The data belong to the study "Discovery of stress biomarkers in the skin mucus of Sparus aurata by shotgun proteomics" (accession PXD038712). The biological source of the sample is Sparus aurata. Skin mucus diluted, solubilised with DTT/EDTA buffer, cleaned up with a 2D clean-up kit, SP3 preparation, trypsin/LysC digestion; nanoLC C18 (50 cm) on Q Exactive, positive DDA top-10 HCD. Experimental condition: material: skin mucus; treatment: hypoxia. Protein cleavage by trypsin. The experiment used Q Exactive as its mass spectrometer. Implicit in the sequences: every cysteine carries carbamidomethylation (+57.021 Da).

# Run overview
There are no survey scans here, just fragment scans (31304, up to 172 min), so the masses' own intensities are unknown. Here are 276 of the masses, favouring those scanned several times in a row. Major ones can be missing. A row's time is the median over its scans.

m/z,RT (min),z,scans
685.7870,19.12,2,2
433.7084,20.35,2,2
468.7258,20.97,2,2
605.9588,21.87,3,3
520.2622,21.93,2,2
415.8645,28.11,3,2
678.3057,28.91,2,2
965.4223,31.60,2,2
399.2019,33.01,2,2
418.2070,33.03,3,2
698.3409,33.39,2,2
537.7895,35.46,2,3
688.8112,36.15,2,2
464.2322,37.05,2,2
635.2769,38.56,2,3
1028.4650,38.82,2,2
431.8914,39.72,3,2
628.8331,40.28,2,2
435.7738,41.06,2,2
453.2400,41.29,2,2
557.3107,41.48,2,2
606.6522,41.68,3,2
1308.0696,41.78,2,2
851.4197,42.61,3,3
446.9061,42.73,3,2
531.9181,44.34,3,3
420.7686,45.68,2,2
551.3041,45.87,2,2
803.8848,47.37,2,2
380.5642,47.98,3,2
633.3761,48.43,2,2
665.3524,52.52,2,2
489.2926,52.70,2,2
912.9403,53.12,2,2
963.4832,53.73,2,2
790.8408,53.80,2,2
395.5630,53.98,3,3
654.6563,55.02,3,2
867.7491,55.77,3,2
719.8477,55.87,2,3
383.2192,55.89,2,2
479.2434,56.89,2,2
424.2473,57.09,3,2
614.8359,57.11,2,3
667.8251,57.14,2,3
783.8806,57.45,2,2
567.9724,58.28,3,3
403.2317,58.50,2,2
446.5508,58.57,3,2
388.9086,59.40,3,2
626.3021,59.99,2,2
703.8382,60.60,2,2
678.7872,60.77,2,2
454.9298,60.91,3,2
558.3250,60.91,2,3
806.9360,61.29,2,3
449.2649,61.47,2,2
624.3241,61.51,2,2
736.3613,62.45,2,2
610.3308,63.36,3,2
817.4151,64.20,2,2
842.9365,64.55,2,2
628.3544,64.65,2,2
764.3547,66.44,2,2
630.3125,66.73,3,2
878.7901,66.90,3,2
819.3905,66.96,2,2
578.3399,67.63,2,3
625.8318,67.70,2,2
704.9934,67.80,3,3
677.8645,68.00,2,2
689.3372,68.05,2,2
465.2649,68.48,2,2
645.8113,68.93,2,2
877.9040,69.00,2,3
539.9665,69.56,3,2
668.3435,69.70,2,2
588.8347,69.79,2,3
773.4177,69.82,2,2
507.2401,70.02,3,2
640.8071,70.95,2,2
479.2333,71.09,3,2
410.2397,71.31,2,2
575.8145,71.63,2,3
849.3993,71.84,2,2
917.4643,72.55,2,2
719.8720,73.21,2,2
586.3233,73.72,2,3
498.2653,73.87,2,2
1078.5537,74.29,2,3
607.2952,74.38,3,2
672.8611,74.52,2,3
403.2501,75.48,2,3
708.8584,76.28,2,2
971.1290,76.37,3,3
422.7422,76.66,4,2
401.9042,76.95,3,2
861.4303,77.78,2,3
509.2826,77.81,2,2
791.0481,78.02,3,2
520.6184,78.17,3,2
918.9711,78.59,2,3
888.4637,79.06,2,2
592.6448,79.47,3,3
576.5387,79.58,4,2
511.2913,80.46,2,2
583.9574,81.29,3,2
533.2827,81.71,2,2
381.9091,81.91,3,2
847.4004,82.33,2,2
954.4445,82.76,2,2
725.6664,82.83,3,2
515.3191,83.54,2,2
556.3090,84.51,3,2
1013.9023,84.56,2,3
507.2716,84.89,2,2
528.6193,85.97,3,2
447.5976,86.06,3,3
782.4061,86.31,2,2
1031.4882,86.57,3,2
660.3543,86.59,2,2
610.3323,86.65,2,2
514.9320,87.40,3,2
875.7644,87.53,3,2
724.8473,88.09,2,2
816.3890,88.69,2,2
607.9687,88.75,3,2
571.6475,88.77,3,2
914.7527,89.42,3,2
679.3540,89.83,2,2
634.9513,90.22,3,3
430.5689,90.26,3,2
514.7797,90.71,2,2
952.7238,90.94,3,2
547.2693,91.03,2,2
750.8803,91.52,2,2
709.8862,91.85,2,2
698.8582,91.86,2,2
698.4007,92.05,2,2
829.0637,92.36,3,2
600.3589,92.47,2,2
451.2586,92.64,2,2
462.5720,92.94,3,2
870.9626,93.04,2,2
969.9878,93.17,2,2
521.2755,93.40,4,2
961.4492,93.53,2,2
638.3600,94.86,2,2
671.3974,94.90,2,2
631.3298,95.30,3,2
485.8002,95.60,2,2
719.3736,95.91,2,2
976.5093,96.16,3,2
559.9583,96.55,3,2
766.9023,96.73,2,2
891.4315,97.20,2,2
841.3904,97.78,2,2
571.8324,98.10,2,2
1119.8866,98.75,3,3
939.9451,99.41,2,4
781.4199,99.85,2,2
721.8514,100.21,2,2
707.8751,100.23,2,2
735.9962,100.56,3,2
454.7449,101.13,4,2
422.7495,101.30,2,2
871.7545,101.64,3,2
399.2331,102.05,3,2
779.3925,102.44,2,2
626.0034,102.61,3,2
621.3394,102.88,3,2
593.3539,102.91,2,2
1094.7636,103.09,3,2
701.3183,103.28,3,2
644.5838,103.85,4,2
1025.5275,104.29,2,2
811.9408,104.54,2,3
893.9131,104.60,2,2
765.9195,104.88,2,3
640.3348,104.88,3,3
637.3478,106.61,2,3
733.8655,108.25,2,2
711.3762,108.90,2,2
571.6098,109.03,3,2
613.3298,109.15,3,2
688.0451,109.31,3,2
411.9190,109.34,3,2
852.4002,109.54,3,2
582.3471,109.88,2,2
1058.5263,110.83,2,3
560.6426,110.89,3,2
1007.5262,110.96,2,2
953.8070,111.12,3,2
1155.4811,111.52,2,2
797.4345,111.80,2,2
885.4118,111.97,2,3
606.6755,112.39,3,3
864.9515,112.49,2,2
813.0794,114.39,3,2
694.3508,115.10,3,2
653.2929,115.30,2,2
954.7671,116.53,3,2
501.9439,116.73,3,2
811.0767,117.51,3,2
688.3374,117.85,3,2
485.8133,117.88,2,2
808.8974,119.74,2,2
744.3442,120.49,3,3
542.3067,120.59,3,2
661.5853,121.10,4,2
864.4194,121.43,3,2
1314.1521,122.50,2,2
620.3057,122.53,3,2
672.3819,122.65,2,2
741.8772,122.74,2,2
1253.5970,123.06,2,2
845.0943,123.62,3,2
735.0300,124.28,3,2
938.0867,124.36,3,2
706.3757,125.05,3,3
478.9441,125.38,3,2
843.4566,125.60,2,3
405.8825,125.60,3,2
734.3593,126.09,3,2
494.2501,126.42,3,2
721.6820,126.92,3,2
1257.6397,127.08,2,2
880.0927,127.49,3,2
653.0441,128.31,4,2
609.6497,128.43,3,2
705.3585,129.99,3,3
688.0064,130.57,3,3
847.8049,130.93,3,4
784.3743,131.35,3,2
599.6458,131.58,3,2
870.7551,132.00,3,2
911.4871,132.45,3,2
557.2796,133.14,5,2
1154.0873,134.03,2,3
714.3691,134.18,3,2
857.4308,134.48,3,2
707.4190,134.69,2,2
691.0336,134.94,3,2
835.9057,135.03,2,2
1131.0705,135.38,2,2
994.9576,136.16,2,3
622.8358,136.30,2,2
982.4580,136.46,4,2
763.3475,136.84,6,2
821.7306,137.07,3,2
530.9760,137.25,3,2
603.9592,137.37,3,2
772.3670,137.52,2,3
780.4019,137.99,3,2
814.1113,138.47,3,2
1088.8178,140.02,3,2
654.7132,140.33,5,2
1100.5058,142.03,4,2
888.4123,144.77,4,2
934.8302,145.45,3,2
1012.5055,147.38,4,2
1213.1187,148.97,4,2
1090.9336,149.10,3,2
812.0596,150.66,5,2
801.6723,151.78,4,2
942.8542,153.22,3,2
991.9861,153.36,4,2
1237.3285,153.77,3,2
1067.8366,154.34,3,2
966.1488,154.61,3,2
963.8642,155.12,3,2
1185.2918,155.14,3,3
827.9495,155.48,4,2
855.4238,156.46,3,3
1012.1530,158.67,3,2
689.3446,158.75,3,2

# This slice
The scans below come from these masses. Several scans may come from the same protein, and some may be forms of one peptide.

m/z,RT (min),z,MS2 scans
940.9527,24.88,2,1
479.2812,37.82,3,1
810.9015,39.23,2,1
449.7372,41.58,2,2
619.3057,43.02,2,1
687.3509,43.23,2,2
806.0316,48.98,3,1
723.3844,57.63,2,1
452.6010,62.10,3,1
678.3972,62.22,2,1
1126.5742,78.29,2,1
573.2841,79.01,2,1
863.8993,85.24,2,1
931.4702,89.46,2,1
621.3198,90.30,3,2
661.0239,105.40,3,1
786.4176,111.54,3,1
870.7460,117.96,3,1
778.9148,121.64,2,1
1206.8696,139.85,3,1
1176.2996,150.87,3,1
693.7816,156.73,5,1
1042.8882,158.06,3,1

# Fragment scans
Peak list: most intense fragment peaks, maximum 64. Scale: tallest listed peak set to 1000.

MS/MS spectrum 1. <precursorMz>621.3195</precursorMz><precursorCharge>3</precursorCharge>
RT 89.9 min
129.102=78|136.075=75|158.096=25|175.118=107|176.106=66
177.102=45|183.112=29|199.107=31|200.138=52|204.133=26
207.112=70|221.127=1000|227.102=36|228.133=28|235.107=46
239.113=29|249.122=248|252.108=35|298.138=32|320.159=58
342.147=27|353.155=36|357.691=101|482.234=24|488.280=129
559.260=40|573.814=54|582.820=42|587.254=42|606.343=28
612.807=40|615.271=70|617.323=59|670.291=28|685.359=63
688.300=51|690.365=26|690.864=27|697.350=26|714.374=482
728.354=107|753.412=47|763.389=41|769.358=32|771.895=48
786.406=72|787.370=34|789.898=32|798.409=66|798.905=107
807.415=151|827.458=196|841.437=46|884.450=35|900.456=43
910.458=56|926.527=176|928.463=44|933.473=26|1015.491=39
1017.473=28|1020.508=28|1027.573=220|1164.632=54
Fragment annotation:
y1 +R	175.118
y4 +ALE	488.280
y5 +E	617.323
y6 +P	714.374
y6++	357.691
y7 +L	827.458
y8 +V	926.527
y9 +T	1027.573
y10 +H	1164.632
y10++	582.820
y12++ +TN	690.365
y13++ +Y	771.895
y14++ +A	807.415
b2 +TF	249.122
b3 +A	320.159
y6-NH3	697.350
y10-H2O++	573.814
y13-NH3++	763.389
y14-H2O++	798.409
y14-NH3++	798.905
b9-H2O	1017.473
a2	221.127
internal-PE-CO	199.107
internal-AY-CO	207.112
internal-PE	227.102
internal-AY	235.107
internal-HT	239.113
internal-NH	252.108
internal-PEA	298.138
internal-TNH	353.155
Y immonium	136.075
y12++ iso1	690.864
Top candidate: TFAYTNHTVLPEALER - 99%

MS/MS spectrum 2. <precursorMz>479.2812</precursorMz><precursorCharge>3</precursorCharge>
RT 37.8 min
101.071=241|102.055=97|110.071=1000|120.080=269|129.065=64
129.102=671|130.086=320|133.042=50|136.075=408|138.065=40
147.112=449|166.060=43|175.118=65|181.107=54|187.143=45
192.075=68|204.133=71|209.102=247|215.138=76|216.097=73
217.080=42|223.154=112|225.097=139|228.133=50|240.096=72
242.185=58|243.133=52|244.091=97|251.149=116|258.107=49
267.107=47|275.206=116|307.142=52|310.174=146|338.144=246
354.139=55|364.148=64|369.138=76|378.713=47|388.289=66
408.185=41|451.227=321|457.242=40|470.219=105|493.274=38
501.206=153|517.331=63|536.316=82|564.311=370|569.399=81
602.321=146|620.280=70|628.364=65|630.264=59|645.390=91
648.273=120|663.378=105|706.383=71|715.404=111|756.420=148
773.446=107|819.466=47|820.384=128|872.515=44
Fragment annotation:
y1 +K	147.112
y2 +K	275.206
y3 +I	388.289
y4 +E	517.331
y5 +Q	645.390
y6 +Q	773.446
y7 +V	872.515
b2 +AH	209.102
b3 +E	338.144
b4 +L	451.227
b5 +L	564.311
b6 +V	663.378
y1-H2O	129.102
y1-NH3	130.086
y5-NH3	628.364
y6-NH3	756.420
y6-NH3++	378.713
a2	181.107
a5	536.316
internal-EL-CO	215.138
internal-VQ	228.133
internal-QE-H2O	240.096
internal-IK	242.185
internal-EL	243.133
internal-QE	258.107
internal-HE	267.107
internal-HELL	493.274
Q immonium	101.071
E immonium	102.055
H immonium	110.071
Top candidate: AHELLVQQEIKK - 99%
Further peaks fit a co-eluting peptide: HSEFFYK, charge 2, m/z 479.23; its peaks: b2 225.097, y2 310.174, b3 354.139, y3 457.242, b4 501.206, b5 648.273, y6 820.384

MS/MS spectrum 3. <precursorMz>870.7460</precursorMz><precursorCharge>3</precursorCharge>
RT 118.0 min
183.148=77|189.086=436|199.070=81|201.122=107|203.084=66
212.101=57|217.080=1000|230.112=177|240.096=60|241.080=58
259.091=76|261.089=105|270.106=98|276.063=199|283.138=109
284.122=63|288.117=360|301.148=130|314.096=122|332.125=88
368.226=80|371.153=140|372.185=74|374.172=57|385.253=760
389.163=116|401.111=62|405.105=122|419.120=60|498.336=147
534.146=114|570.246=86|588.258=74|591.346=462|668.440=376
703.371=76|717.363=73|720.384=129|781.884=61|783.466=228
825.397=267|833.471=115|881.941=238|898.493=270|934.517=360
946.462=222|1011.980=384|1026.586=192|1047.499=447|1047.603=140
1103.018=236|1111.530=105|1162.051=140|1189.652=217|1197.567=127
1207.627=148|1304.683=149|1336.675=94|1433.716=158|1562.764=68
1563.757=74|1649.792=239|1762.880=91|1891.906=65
Fragment annotation:
y3 +PLR	385.253
y4 +I	498.336
y6 +GL	668.440
y7 +D	783.466
y8 +D	898.493
y9 +K	1026.586
y10 +Y	1189.652
y11 +D	1304.683
y12 +E	1433.716
y12++	717.363
y13 +E	1562.764
y13++	781.884
y14 +S	1649.792
y14++	825.397
y15 +L	1762.880
y15++	881.941
y16 +E	1891.906
y16++	946.462
y17++ +M	1011.980
y18++ +A	1047.499
y19++ +Q	1111.530
y20++ +T	1162.051
y21++ +A	1197.567
b2 +SE	217.080
b3 +A	288.117
b4 +T	389.163
b6 +QA	588.258
y3-NH3	368.226
y19-NH3++	1103.018
b2-H2O	199.070
b3-H2O	270.106
b4-H2O	371.153
b6-H2O	570.246
a2	189.086
internal-LS	201.122
internal-AM	203.084
internal-TQ-H2O	212.101
internal-TQ	230.112
internal-EE-H2O	241.080
internal-EE	259.091
internal-ME	261.089
internal-ATQ-H2O	283.138
internal-ATQ	301.148
internal-AME	332.125
internal-ATQA	372.185
internal-MEL	374.172
y13 iso1	1563.757
Top candidate: SEATQAMELSEEDYKDDGLIPLR - 99%
Further peaks fit a co-eluting peptide: DCEECITLEPSFIK, charge 2, m/z 870.90; its peaks: b2 276.063, b3 405.105, b4 534.146, y5 591.346, y6 720.384, y7 833.471, y8 934.517, y9 1047.603, y10 1207.627, y11 1336.675

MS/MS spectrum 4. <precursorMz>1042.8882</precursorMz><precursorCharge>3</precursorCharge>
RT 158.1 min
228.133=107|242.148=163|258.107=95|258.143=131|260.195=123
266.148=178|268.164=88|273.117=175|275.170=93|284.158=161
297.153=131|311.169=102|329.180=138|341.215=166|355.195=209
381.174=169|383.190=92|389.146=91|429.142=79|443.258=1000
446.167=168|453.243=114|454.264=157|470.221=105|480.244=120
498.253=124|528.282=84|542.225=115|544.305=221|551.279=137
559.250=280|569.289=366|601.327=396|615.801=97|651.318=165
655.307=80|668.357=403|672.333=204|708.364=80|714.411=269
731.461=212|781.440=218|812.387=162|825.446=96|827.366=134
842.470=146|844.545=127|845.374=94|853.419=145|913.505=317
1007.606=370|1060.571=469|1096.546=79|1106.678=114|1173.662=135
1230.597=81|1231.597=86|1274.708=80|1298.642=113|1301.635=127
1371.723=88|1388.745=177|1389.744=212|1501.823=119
Fragment annotation:
y2 +QK	275.170
y4 +PA	443.258
y5 +T	544.305
y6 +G	601.327
y7 +L	714.411
y8 +Q	842.470
y9 +A	913.505
y10 +F	1060.571
y11 +L	1173.662
y12 +T	1274.708
y13 +N	1388.745
y14 +I	1501.823
b5	498.253
b6 +A	569.289
b7 +V	668.357
b8 +L	781.440
y2-NH3	258.143
y3-NH3	329.180
y8-NH3	825.446
y13-NH3	1371.723
b4-H2O	381.174
b5-H2O	480.244
b6-H2O	551.279
a3	284.158
internal-IN	228.133
internal-IQ	242.148
internal-PAQ	297.153
internal-LIN	341.215
internal-PSVA	355.195
internal-LCD	389.146
internal-PSVAV	454.264
y13 iso1	1389.744
Top candidate: VDPSVAVLCDIQNTLINTLFAQLGTPAQK - 99%

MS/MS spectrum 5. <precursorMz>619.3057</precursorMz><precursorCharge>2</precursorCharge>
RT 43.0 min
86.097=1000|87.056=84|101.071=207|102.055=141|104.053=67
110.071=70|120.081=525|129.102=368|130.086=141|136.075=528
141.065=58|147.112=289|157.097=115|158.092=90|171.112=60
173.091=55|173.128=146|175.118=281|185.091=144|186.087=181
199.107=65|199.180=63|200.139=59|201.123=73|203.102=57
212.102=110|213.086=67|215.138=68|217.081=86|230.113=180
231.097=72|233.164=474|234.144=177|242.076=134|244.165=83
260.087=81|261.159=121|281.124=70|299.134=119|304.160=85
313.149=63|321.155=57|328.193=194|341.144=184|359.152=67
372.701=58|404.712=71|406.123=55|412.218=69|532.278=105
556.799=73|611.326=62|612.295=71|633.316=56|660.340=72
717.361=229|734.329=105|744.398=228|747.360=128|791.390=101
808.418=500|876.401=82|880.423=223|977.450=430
Fragment annotation:
y1 +R	175.118
y2 +E	304.160
y5 +TVE	633.316
y6 +N	747.360
y7 +E	876.401
y8 +T	977.450
b2 +FI	261.159
y1-NH3	158.092
a2	233.164
L/I immonium	86.097
N immonium	87.056
E immonium	102.055
F immonium	120.081
Top candidate: FITENTVEER - 99%

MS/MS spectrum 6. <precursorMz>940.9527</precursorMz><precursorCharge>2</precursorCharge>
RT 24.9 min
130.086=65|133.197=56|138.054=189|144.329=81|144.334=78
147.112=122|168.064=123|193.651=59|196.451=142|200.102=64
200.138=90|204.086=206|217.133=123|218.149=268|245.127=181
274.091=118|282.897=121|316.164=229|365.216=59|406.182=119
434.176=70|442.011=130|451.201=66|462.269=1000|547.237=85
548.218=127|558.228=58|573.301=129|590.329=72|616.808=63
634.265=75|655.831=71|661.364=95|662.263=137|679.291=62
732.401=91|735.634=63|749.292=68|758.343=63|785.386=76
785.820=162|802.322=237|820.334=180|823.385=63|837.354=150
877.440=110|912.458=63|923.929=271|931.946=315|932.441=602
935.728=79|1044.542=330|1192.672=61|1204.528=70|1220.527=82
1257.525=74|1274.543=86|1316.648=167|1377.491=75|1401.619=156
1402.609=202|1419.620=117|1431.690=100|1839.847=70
Fragment annotation:
y1 +K	147.112
y2 +A	218.149
y3 +F	365.216
y4 +P	462.269
y5 +Q	590.329
y6 +A	661.364
y7 +A	732.401
y10 +PNT	1044.542
y13 +NSA	1316.648
b2 +QA	200.102
b4 +NH	451.201
b6 +NN	679.291
b8 +SA	837.354
b12	1220.527
b14 +AQ	1419.620
y1-NH3	130.086
y2-H2O	200.138
y5-NH3	573.301
b4-NH3	434.176
b5-H2O	547.237
b5-NH3	548.218
b6-NH3	662.263
b7-NH3	749.292
b8-NH3	820.334
b13-NH3	1274.543
b14-H2O	1401.619
b14-NH3	1402.609
parent-H2O++	931.946
parent-NH3++	932.441
internal-PF-CO	217.133
internal-PF	245.127
internal-PFA	316.164
Top candidate: QANHNNSAPNTAAQPFAK - 99%

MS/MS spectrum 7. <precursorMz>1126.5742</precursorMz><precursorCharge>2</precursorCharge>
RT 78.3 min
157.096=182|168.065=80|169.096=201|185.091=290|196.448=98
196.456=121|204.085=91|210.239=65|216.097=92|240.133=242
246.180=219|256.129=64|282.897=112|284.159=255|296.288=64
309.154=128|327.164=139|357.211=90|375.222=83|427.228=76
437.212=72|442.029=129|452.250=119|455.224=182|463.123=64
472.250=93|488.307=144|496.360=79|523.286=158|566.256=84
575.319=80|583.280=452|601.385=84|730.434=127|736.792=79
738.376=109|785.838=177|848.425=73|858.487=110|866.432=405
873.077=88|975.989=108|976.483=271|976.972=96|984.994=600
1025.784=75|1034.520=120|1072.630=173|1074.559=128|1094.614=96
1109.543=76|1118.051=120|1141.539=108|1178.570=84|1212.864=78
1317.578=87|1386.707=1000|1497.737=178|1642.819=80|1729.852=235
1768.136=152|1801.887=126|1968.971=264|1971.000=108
Fragment annotation:
y2 +VK	246.180
y3 +E	375.222
y4 +I	488.307
y5 +L	601.385
y6 +E	730.434
y7 +Q	858.487
y9 +SE	1074.559
y12 +PSQ	1386.707
y14 +QQ	1642.819
y15 +S	1729.852
y18 +PAA	1968.971
y18++	984.994
y19++ +V	1034.520
b2 +SP	185.091
b3 +V	284.159
b5 +PA	452.250
b6 +A	523.286
b8 +SQ	738.376
b9 +Q	866.432
b12 +PSQ	1178.570
y3-H2O	357.211
y13-NH3	1497.737
y18-H2O++	975.989
y18-NH3++	976.483
b9-H2O	848.425
a2	157.096
parent-NH3++	1118.051
internal-PA	169.096
internal-SQ	216.097
internal-PAA	240.133
internal-PAAS	327.164
internal-PAASQ	455.224
internal-PAASQQ	583.280
Top candidate: SPVPAASQQPSQSEQELIEVK - 99%

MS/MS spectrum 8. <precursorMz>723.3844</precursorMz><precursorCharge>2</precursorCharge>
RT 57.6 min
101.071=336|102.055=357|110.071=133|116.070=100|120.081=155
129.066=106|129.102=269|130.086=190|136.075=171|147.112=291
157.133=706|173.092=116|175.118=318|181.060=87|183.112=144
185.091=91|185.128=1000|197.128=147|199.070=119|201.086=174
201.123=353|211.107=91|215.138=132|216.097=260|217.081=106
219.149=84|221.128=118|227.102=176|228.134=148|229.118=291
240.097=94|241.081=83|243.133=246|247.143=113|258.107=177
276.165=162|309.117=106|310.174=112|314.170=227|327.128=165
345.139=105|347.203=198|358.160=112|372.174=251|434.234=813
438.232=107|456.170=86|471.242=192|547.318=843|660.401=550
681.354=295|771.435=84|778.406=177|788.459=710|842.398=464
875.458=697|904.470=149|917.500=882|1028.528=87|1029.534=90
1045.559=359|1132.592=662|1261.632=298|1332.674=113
Fragment annotation:
y1 +R	175.118
y2 +T	276.165
y3 +A	347.203
y4 +S	434.234
y5 +L	547.318
y6 +I	660.401
y7 +Q	788.459
y8 +E	917.500
y9 +Q	1045.559
y10 +S	1132.592
y11 +E	1261.632
y12 +A	1332.674
b2 +LA	185.128
b3 +E	314.170
y7-NH3	771.435
y9-NH3	1028.528
a2	157.133
internal-AT	173.092
internal-LS-H2O	183.112
internal-ES-H2O	199.070
internal-AE	201.086
internal-LS	201.123
internal-SQ	216.097
internal-ES	217.081
internal-QE-H2O	240.097
internal-QE	258.107
internal-ESQ-H2O	327.128
internal-ESQ	345.139
Q immonium	101.071
E immonium	102.055
y9-NH3 iso1	1029.534
Top candidate: LAESQEQILSATR - 99%

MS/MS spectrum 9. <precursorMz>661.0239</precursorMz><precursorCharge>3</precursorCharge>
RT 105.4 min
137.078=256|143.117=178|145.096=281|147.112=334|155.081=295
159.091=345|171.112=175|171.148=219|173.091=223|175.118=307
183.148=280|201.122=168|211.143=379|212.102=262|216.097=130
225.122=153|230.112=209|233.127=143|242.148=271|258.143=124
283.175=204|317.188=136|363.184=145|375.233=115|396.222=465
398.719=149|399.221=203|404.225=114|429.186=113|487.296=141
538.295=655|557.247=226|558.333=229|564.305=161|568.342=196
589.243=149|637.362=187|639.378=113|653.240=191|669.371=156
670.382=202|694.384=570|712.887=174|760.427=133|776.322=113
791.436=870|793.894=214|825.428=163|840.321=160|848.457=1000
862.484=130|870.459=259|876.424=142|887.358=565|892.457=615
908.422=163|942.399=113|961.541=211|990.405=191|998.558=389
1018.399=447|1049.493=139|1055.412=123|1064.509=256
Fragment annotation:
y1 +K	147.112
y3 +SE	363.184
y8	862.484
y10++ +HQ	564.305
y12++ +PL	669.371
y13++ +S	712.887
y16++ +SDI	870.459
b2 +LQ	242.148
y2-H2O	258.143
y3-H2O++	173.091
y14-H2O++	760.427
b2-NH3	225.122
Top candidate: LQSDISPLHQSLSVLSEK - 90%

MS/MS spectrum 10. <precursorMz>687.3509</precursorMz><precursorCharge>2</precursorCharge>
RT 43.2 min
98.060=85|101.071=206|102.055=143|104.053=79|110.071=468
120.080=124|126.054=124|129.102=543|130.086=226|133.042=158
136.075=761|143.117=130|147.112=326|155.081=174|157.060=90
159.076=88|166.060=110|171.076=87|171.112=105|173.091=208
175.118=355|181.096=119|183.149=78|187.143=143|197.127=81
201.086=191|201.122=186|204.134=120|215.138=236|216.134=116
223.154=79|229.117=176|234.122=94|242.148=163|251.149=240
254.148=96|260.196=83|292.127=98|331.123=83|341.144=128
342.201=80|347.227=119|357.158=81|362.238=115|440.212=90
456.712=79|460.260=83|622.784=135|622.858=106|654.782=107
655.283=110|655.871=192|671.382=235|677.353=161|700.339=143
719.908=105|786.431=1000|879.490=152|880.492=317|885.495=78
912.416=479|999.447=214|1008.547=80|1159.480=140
Fragment annotation:
y1 +K	147.112
y2 +I	260.196
y3 +S	347.227
y7	786.431
y8 +V	885.495
b2 +AS	159.076
y1-H2O	129.102
y1-NH3	130.086
Q immonium	101.071
Top candidate: ASTDNVPQDVSIK - 99%

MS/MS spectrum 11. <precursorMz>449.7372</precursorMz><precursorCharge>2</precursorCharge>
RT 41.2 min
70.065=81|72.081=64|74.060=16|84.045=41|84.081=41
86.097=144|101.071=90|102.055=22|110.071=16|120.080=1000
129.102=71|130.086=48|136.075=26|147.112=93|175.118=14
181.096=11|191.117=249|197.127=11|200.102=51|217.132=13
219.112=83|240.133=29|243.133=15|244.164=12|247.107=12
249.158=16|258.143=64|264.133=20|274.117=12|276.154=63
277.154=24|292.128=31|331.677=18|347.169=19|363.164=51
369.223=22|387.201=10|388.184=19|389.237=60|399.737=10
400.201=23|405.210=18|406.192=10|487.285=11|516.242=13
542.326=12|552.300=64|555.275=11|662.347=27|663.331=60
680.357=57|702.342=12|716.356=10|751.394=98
Fragment annotation:
y1 +K	147.112
y2 +E	276.154
y3 +L	389.237
y4 +Y	552.300
y5 +Q	680.357
y6 +A	751.394
b2 +FA	219.112
b3 +Q	347.169
y1-H2O	129.102
y1-NH3	130.086
y2-H2O	258.143
y5-H2O	662.347
y5-NH3	663.331
y5-H2O++	331.677
a2	191.117
internal-AQ	200.102
internal-LE	243.133
internal-YL-CO	249.158
internal-QY-CO	264.133
internal-YL	277.154
internal-QY	292.128
internal-AQY	363.164
internal-YLE-H2O	388.184
internal-QYL	405.210
internal-YLE	406.192
E-H2O immonium	84.045
K-NH3 immonium	84.081
L/I immonium	86.097
Q immonium	101.071
E immonium	102.055
F immonium	120.080
Y immonium	136.075
Top candidate: FAQYLEK - 99%

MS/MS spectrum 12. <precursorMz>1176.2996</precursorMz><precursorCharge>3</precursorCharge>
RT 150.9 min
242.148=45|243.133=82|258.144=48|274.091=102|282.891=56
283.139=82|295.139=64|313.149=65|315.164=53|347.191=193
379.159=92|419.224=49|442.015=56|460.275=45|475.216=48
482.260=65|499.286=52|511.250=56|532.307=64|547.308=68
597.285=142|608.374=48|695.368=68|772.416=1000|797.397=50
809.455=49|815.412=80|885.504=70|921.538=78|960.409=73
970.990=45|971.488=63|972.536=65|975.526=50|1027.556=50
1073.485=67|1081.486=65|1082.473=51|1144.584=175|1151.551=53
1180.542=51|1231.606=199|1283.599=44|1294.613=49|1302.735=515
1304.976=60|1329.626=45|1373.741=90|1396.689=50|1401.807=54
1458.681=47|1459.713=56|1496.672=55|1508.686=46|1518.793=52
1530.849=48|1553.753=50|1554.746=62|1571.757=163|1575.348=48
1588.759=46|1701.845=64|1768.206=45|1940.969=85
Fragment annotation:
y4	419.224
y5 +L	532.307
y6 +Y	695.368
y8 +LL	921.538
y12	1302.735
y13 +V	1401.807
y14 +E	1530.849
b3 +QSY	379.159
y5-NH3++	258.144
b4-NH3	475.216
b9-H2O	1081.486
b9-NH3	1082.473
b10-H2O	1180.542
b11-NH3	1294.613
internal-PNA	283.139
internal-PNAVLL	608.374
Top candidate: QSYLESYDIVLVKDETLEVPNAVLLYLTGNK - 90%

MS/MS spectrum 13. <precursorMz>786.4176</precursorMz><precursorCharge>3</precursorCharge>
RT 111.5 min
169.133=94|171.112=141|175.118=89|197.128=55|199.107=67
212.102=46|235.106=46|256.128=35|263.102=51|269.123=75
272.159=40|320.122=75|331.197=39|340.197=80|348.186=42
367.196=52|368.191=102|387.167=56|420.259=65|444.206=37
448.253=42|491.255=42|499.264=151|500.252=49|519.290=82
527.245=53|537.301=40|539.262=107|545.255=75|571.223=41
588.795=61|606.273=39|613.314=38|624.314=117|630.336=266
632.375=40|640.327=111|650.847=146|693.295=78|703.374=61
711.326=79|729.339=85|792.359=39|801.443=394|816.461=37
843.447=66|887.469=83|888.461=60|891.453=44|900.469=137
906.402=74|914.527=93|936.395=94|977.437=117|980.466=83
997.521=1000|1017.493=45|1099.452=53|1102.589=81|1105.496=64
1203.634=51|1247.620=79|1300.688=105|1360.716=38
Fragment annotation:
y1 +R	175.118
y5	630.336
y8 +GGV	843.447
y9 +G	900.469
y10 +P	997.521
y10++	499.264
b2 +TP	199.107
b5 +SAS	444.206
b6 +T	545.255
b8 +PS	729.339
b11 +PPG	980.466
b14 +PVA	1247.620
b15 +I	1360.716
y5-NH3	613.314
b6-H2O	527.245
b8-H2O	711.326
a2	171.112
internal-PV-CO	169.133
internal-PV	197.128
internal-PGG	212.102
internal-PSA	256.128
internal-PGGG	269.123
internal-PGGGV	368.191
internal-PPGPV	448.253
internal-PPGPVA	519.290
Top candidate: TPSASTPSPPGPVAIPGGGVPLNMR - 90%
Further peaks fit a co-eluting peptide: GLTPTGMLPSGVLSGGK, charge 2, m/z 786.43; its peaks: b3 272.159, y4 348.186, y9 801.443, y10 914.527, y12 1102.589, y13 1203.634, y14 1300.688

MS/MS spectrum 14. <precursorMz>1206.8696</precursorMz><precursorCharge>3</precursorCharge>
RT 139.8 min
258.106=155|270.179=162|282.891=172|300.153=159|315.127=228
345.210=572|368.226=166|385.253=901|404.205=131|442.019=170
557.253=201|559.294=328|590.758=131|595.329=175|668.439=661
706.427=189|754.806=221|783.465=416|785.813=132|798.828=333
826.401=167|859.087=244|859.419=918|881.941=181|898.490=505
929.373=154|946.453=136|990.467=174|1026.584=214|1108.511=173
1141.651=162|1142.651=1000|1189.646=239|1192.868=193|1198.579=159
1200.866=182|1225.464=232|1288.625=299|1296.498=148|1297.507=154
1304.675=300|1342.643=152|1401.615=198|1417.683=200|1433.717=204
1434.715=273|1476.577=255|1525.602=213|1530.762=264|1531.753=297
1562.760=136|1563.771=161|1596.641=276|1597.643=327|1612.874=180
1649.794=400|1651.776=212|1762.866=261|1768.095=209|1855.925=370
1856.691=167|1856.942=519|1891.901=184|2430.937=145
Relative to scan 3, the neutral mass is about 1008.37 Da heavier. The peaks in common include scan 3's y11, y12, y13, y14, y15, y15++, y16 and y16++. Shifted by that mass: that scan's b2 to 1225.464 (b11 here), b3 to 1296.498 (b12 here), b6 to 1596.641 (b15 here).
Fragment annotation:
y3 +PLR	385.253
y6 +GLI	668.439
y7 +D	783.465
y8 +D	898.490
y9 +K	1026.584
y10 +Y	1189.646
y10++	595.329
y11 +D	1304.675
y12 +E	1433.717
y13 +E	1562.760
y14 +S	1649.794
y15 +L	1762.866
y15++	881.941
y16 +E	1891.901
y16++	946.453
b11	1225.464
b12 +A	1296.498
b14 +TQ	1525.602
b15 +A	1596.641
b15++	798.828
y3-NH3	368.226
b14-NH3++	754.806
parent-H2O+++	1200.866
b12 iso1	1297.507
y12 iso1	1434.715
y13 iso1	1563.771
b15 iso1	1597.643
Top candidate: SMGFDDAERSEATQAMELSEEDYKDDGLIPLR - 90%

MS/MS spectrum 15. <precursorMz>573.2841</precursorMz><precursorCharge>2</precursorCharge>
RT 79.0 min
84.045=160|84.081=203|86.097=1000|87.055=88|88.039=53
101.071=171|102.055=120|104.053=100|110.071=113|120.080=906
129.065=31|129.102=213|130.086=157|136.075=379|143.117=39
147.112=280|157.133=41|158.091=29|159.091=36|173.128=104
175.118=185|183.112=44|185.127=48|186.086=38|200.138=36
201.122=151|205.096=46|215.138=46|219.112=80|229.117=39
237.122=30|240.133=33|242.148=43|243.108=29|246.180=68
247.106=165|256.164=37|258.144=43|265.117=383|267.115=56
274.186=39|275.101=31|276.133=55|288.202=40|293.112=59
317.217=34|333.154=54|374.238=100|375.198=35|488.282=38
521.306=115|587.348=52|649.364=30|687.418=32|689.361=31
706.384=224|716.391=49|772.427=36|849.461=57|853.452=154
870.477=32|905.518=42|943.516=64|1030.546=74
Fragment annotation:
y1 +K	147.112
y2 +V	246.180
y3 +A	317.217
y4 +G	374.238
y5 +F	521.306
y6 +Q	649.364
y7 +G	706.384
y8 +F	853.452
b2 +EY	293.112
y1-H2O	129.102
y1-NH3	130.086
y7-NH3	689.361
b2-H2O	275.101
a1	102.055
a2	265.117
internal-GA	129.065
internal-GQ-CO	158.091
internal-GQ	186.086
internal-FG	205.096
internal-QF	276.133
internal-FGQ	333.154
internal-FGAV	375.198
E-H2O immonium	84.045
K-NH3 immonium	84.081
Q immonium	101.071
F immonium	120.080
Y immonium	136.075
Top candidate: EYFGQFGAVK - 99%

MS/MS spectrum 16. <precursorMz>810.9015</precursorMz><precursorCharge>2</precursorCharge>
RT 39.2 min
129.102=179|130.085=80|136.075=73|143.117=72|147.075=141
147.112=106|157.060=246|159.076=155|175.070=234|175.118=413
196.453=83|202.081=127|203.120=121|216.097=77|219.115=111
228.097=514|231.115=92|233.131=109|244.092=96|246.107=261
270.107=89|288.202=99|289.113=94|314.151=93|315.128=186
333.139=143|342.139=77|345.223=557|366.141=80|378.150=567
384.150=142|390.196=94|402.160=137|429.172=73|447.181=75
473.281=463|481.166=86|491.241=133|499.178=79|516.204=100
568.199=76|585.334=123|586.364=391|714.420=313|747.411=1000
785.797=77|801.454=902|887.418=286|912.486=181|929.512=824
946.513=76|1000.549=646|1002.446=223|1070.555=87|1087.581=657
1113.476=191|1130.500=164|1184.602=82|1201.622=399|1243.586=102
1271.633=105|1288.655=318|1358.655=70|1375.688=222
Fragment annotation:
y1 +R	175.118
y2 +L	288.202
y3 +G	345.223
y4 +Q	473.281
y5 +L	586.364
y6 +Q	714.420
y7 +S	801.454
y8 +Q	929.512
y9 +A	1000.549
y10 +S	1087.581
y11 +N	1201.622
y12 +S	1288.655
y13 +S	1375.688
b2 +SS	175.070
b3 +A	246.107
b4 +S	333.139
y8-NH3	912.486
y10-NH3	1070.555
y11-NH3	1184.602
y12-NH3	1271.633
y13-NH3	1358.655
b2-H2O	157.060
b3-H2O	228.097
b4-H2O	315.128
b5-H2O	402.160
b6-H2O	516.204
b12-H2O	1130.500
a2	147.075
internal-SA	159.076
internal-SN	202.081
internal-QS	216.097
internal-SSN	289.113
Top candidate: SSASSNSAQSQLQGLR - 99%

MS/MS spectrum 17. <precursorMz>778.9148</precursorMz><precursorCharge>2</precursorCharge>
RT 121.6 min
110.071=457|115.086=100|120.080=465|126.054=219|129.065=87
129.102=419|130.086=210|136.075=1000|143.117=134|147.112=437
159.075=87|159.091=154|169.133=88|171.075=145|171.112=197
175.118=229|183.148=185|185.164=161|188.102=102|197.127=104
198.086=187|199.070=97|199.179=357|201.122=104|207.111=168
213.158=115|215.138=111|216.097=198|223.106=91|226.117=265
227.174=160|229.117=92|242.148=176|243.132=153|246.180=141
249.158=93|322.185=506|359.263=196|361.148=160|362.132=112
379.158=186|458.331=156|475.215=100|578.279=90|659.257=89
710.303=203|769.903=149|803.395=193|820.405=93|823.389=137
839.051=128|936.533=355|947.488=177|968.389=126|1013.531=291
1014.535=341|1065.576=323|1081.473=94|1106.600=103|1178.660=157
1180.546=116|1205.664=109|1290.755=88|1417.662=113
Fragment annotation:
y1 +K	147.112
y2 +V	246.180
y3 +L	359.263
y4 +V	458.331
y8	936.533
y9 +E	1065.576
y10 +L	1178.660
b2 +QS	216.097
b3 +Y	379.158
y1-H2O	129.102
y1-NH3	130.086
b2-H2O	198.086
b2-NH3	199.070
b3-H2O	361.148
b3-NH3	362.132
b4-NH3	475.215
b8-H2O	968.389
b9-H2O	1081.473
b10-H2O	1180.546
a2	188.102
parent-H2O++	769.903
Y immonium	136.075
Top candidate: QSYLESYDIVLVK - 99%

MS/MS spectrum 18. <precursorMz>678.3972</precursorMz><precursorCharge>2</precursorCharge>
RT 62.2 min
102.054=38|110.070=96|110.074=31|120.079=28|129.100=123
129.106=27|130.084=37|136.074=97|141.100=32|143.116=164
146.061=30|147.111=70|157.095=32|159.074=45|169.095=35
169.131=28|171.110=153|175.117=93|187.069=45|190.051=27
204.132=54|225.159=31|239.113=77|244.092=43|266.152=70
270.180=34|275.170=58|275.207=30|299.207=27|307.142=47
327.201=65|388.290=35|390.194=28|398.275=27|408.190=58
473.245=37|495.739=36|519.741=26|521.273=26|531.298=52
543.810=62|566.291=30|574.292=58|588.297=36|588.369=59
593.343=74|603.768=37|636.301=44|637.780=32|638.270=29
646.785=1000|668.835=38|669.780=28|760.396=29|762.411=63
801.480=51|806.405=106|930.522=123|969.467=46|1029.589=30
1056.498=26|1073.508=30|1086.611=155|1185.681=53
Fragment annotation:
y1 +K	147.111
y2 +K	275.207
y3 +L	388.290
y5 +AE	588.369
y7 +NV	801.480
y8 +E	930.522
y9 +V	1029.589
y10 +G	1086.611
y10++	543.810
y11 +V	1185.681
y11++	593.343
b2 +GI	171.110
b3 +V	270.180
b4 +G	327.201
y1-H2O	129.100
y1-NH3	130.084
a2	143.116
a4	299.207
E immonium	102.054
Top candidate: GIVGVENVAELKK - 99%

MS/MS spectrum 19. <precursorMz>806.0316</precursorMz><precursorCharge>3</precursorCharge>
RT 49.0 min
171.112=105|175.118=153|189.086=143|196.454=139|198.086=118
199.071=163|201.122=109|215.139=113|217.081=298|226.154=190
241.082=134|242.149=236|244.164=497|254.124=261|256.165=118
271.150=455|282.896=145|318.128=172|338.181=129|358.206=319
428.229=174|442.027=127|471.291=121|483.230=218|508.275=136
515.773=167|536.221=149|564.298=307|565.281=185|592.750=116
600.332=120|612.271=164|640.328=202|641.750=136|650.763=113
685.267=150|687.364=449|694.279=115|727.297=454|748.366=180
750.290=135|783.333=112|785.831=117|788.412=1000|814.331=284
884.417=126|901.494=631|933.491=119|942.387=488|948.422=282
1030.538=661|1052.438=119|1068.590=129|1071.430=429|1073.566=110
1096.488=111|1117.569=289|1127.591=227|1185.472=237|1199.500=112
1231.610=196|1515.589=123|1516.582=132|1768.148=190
Fragment annotation:
y2 +PK	244.164
y3 +N	358.206
y4 +L	471.291
y5 +E	600.332
y6 +S	687.364
y7 +T	788.412
y8 +I	901.494
y9 +E	1030.538
y9++	515.773
y10 +S	1117.569
y11 +N	1231.610
b2 +NR	271.150
b4 +PD	483.230
b5 +E	612.271
b6 +D	727.297
b7 +S	814.331
b8 +Q	942.387
b9 +E	1071.430
b9++	536.221
b10 +N	1185.472
b13 +NSE	1515.589
y2-H2O	226.154
b2-NH3	254.124
b11-NH3++	641.750
b12-NH3++	685.267
internal-TS	189.086
internal-SE-H2O	199.071
internal-IT	215.139
internal-SE	217.081
internal-TSE	318.128
b13 iso1	1516.582
Top candidate: NRPDEDSQENNSEITSELNPK - 99%

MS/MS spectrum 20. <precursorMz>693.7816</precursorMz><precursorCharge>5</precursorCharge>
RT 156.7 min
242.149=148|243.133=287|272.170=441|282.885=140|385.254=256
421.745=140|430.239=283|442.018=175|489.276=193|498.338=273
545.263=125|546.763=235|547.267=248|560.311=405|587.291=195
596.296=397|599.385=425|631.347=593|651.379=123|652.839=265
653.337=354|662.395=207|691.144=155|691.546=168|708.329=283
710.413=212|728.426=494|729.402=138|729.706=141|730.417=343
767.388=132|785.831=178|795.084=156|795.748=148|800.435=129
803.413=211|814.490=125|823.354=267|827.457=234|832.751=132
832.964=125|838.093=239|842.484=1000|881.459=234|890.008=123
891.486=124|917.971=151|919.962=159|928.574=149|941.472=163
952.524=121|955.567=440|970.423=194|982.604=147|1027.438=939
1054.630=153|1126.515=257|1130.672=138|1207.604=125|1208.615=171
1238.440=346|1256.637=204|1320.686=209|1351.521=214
Fragment annotation:
y2 +PR	272.170
y3 +L	385.254
y4 +L	498.338
y5 +T	599.385
y6 +E	728.426
b9++	546.763
b10++ +V	596.296
b11++ +L	652.839
y6-H2O	710.413
b10-H2O++	587.291
b9++ iso1	547.267
b11++ iso1	653.337
Top candidate: RTFAYTNHTVLPEALERWPVELLETLLPR - 90%

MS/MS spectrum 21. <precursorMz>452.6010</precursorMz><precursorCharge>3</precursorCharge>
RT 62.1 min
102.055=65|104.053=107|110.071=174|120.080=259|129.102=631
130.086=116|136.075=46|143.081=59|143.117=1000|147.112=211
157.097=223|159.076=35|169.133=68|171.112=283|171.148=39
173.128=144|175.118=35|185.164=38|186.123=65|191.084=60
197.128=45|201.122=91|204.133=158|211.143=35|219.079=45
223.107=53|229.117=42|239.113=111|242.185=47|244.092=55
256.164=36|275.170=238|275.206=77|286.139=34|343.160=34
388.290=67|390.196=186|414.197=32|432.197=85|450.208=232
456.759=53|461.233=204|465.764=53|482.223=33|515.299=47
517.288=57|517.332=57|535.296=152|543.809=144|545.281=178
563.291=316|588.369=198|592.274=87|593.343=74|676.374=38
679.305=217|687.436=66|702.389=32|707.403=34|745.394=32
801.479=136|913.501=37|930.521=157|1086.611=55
The same neutral mass as scan 18, at another charge and at about the same time. Shared peaks include scan 18's y2, y3, y5, y7, y8, y10, y10++ and y11++.
Fragment annotation:
y1 +K	147.112
y2 +K	275.206
y3 +L	388.290
y4 +E	517.332
y5 +A	588.369
y6 +V	687.436
y7 +N	801.479
y8 +E	930.521
y8++	465.764
y9++ +V	515.299
y10 +G	1086.611
y10++	543.809
y11++ +V	593.343
b2 +GI	171.112
y1-H2O	129.102
y1-NH3	130.086
y8-NH3	913.501
y8-H2O++	456.759
y10-NH3++	535.296
a2	143.117
a3	242.185
internal-VGV	256.164
internal-GVE	286.139
internal-VEN	343.160
internal-ENVA	414.197
E immonium	102.055
Top candidate: GIVGVENVAELKK - 99%

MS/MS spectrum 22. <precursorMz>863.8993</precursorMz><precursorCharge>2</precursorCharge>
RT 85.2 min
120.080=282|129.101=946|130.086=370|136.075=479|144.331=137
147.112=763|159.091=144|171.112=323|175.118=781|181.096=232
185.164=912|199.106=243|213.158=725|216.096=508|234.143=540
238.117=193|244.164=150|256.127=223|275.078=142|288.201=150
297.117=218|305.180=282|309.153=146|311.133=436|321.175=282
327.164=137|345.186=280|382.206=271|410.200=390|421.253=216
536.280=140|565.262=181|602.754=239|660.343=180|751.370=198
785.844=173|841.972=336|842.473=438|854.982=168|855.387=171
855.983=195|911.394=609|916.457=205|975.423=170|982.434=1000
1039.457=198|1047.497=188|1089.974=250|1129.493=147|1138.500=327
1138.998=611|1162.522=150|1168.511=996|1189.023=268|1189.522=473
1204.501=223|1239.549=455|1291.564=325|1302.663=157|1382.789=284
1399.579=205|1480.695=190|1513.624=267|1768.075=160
Fragment annotation:
y1 +K	147.112
y2 +S	234.143
y3 +A	305.180
y5 +EM	565.262
y10	1204.501
y10++	602.754
b3 +(pyro)-QNA	297.117
b4 +L	410.200
b6 +LH	660.343
b8 +QQ	916.457
b9 +M	1047.497
b10 +D	1162.522
b11 +E	1291.564
y1-H2O	129.101
y1-NH3	130.086
a4	382.206
parent-NH3++	855.387
Top candidate: (pyro)-QNALLHQQMDEMASK - 99%
Further peaks fit a co-eluting peptide: SQNCAWACTNDVFR, charge 2, m/z 864.86; its peaks: y1 175.118, b2 216.096, y3 421.253, y4 536.280, y6 751.370, y7 911.394, y8 982.434, y9 1168.511, y10 1239.549, y11 1399.579, y12 1513.624

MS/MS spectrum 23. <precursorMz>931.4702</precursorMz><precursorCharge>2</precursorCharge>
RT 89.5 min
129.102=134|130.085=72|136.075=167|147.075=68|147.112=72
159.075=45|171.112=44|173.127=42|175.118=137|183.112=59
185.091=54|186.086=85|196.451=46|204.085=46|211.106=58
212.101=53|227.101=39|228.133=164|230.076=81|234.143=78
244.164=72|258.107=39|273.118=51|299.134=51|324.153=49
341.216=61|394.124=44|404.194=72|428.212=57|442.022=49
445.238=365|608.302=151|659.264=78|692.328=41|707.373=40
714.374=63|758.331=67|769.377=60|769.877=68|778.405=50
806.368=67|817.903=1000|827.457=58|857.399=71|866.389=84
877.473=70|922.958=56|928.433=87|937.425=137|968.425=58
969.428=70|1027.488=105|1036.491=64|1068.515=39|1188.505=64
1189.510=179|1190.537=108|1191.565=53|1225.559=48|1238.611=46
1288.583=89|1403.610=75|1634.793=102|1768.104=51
Fragment annotation:
y1 +K	147.112
y2 +S	234.143
y4 +PN	445.238
y6 +VY	707.373
y7 +A	778.405
y8 +V	877.473
y14++	769.377
y15 +P	1634.793
y15++	817.903
b2 +VQ	228.133
b6	608.302
y1-H2O	129.102
y1-NH3	130.085
y4-NH3	428.212
b2-NH3	211.106
b9-NH3	968.425
parent-NH3++	922.958
internal-VA	171.112
internal-PN	212.101
internal-PE	227.101
internal-PNS	299.134
internal-PPE	324.153
internal-PPEGYD	659.264
Y immonium	136.075
y14++ iso1	769.877
b9-NH3 iso1	969.428
Top candidate: VQPPEGYDVVAVYPNSK - 99%

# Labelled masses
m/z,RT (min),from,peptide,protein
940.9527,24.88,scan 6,QANHNNSAPNTAAQPFAK,zyx
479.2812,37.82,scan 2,AHELLVQQEIKK,NT5C3B
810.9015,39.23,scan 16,SSASSNSAQSQLQGLR,TPR
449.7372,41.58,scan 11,FAQYLEK,PYGL
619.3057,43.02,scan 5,FITENTVEER,SMARCA1
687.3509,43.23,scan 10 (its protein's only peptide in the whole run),ASTDNVPQDVSIK,C3/C5 convertase (A0A671TJ84) (rests on one peptide)
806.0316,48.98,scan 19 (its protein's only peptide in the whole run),NRPDEDSQENNSEITSELNPK,apold1b (rests on one peptide)
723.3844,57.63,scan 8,LAESQEQILSATR,TPR
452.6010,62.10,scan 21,GIVGVENVAELKK,PYGL
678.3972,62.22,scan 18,GIVGVENVAELKK,PYGL
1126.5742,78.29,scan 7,SPVPAASQQPSQSEQELIEVK,TPR
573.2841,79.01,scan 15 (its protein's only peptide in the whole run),EYFGQFGAVK,SLIRP (rests on one peptide)
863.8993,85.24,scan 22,(pyro)-QNALLHQQMDEMASK,TPR
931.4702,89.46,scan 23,VQPPEGYDVVAVYPNSK,PDLIM4
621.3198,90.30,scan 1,TFAYTNHTVLPEALER,PYGL
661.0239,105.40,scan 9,LQSDISPLHQSLSVLSEK,TPR
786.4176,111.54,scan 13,TPSASTPSPPGPVAIPGGGVPLNMR,zyx
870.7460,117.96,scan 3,SEATQAMELSEEDYKDDGLIPLR,TXNL1
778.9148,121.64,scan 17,QSYLESYDIVLVK,NT5C3B
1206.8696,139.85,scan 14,SMGFDDAERSEATQAMELSEEDYKDDGLIPLR,TXNL1
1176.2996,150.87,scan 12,QSYLESYDIVLVKDETLEVPNAVLLYLTGNK,NT5C3B
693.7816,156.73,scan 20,RTFAYTNHTVLPEALERWPVELLETLLPR,PYGL
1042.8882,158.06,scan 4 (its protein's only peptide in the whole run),VDPSVAVLCDIQNTLINTLFAQLGTPAQK,ACADSB (rests on one peptide)

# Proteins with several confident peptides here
- Scans 1, 11, 18, 20 and 21: 4 peptides of Alpha-1,4 glucan phosphorylase (PYGL, A0A671WEA0). These scans cover residues 18-30, 369-397 and 544-550 of its 853 residues.
- Scans 2, 12 and 17: 3 peptides of 5'-nucleotidase (NT5C3B, A0A671XPD1). These scans cover residues 113-124 and 266-296 of its 296 residues.
- Scans 3 and 14: 2 peptides of Thioredoxin-like 1 (TXNL1, A0A671V7N9). These scans cover residues 203-234 of its 337 residues.
- Scans 6 and 13: 2 peptides of Zyxin (zyx, A0A671WFN3). These scans cover residues 246-263 and 380-404 of its 626 residues.
- Scans 7, 8, 9, 16 and 22: 5 peptides of Translocated promoter region, nuclear basket protein (TPR, A0A671VJL2). These scans cover residues 61-73, 884-904, 1117-1131, 1262-1279 and 1347-1362 of its 2072 residues.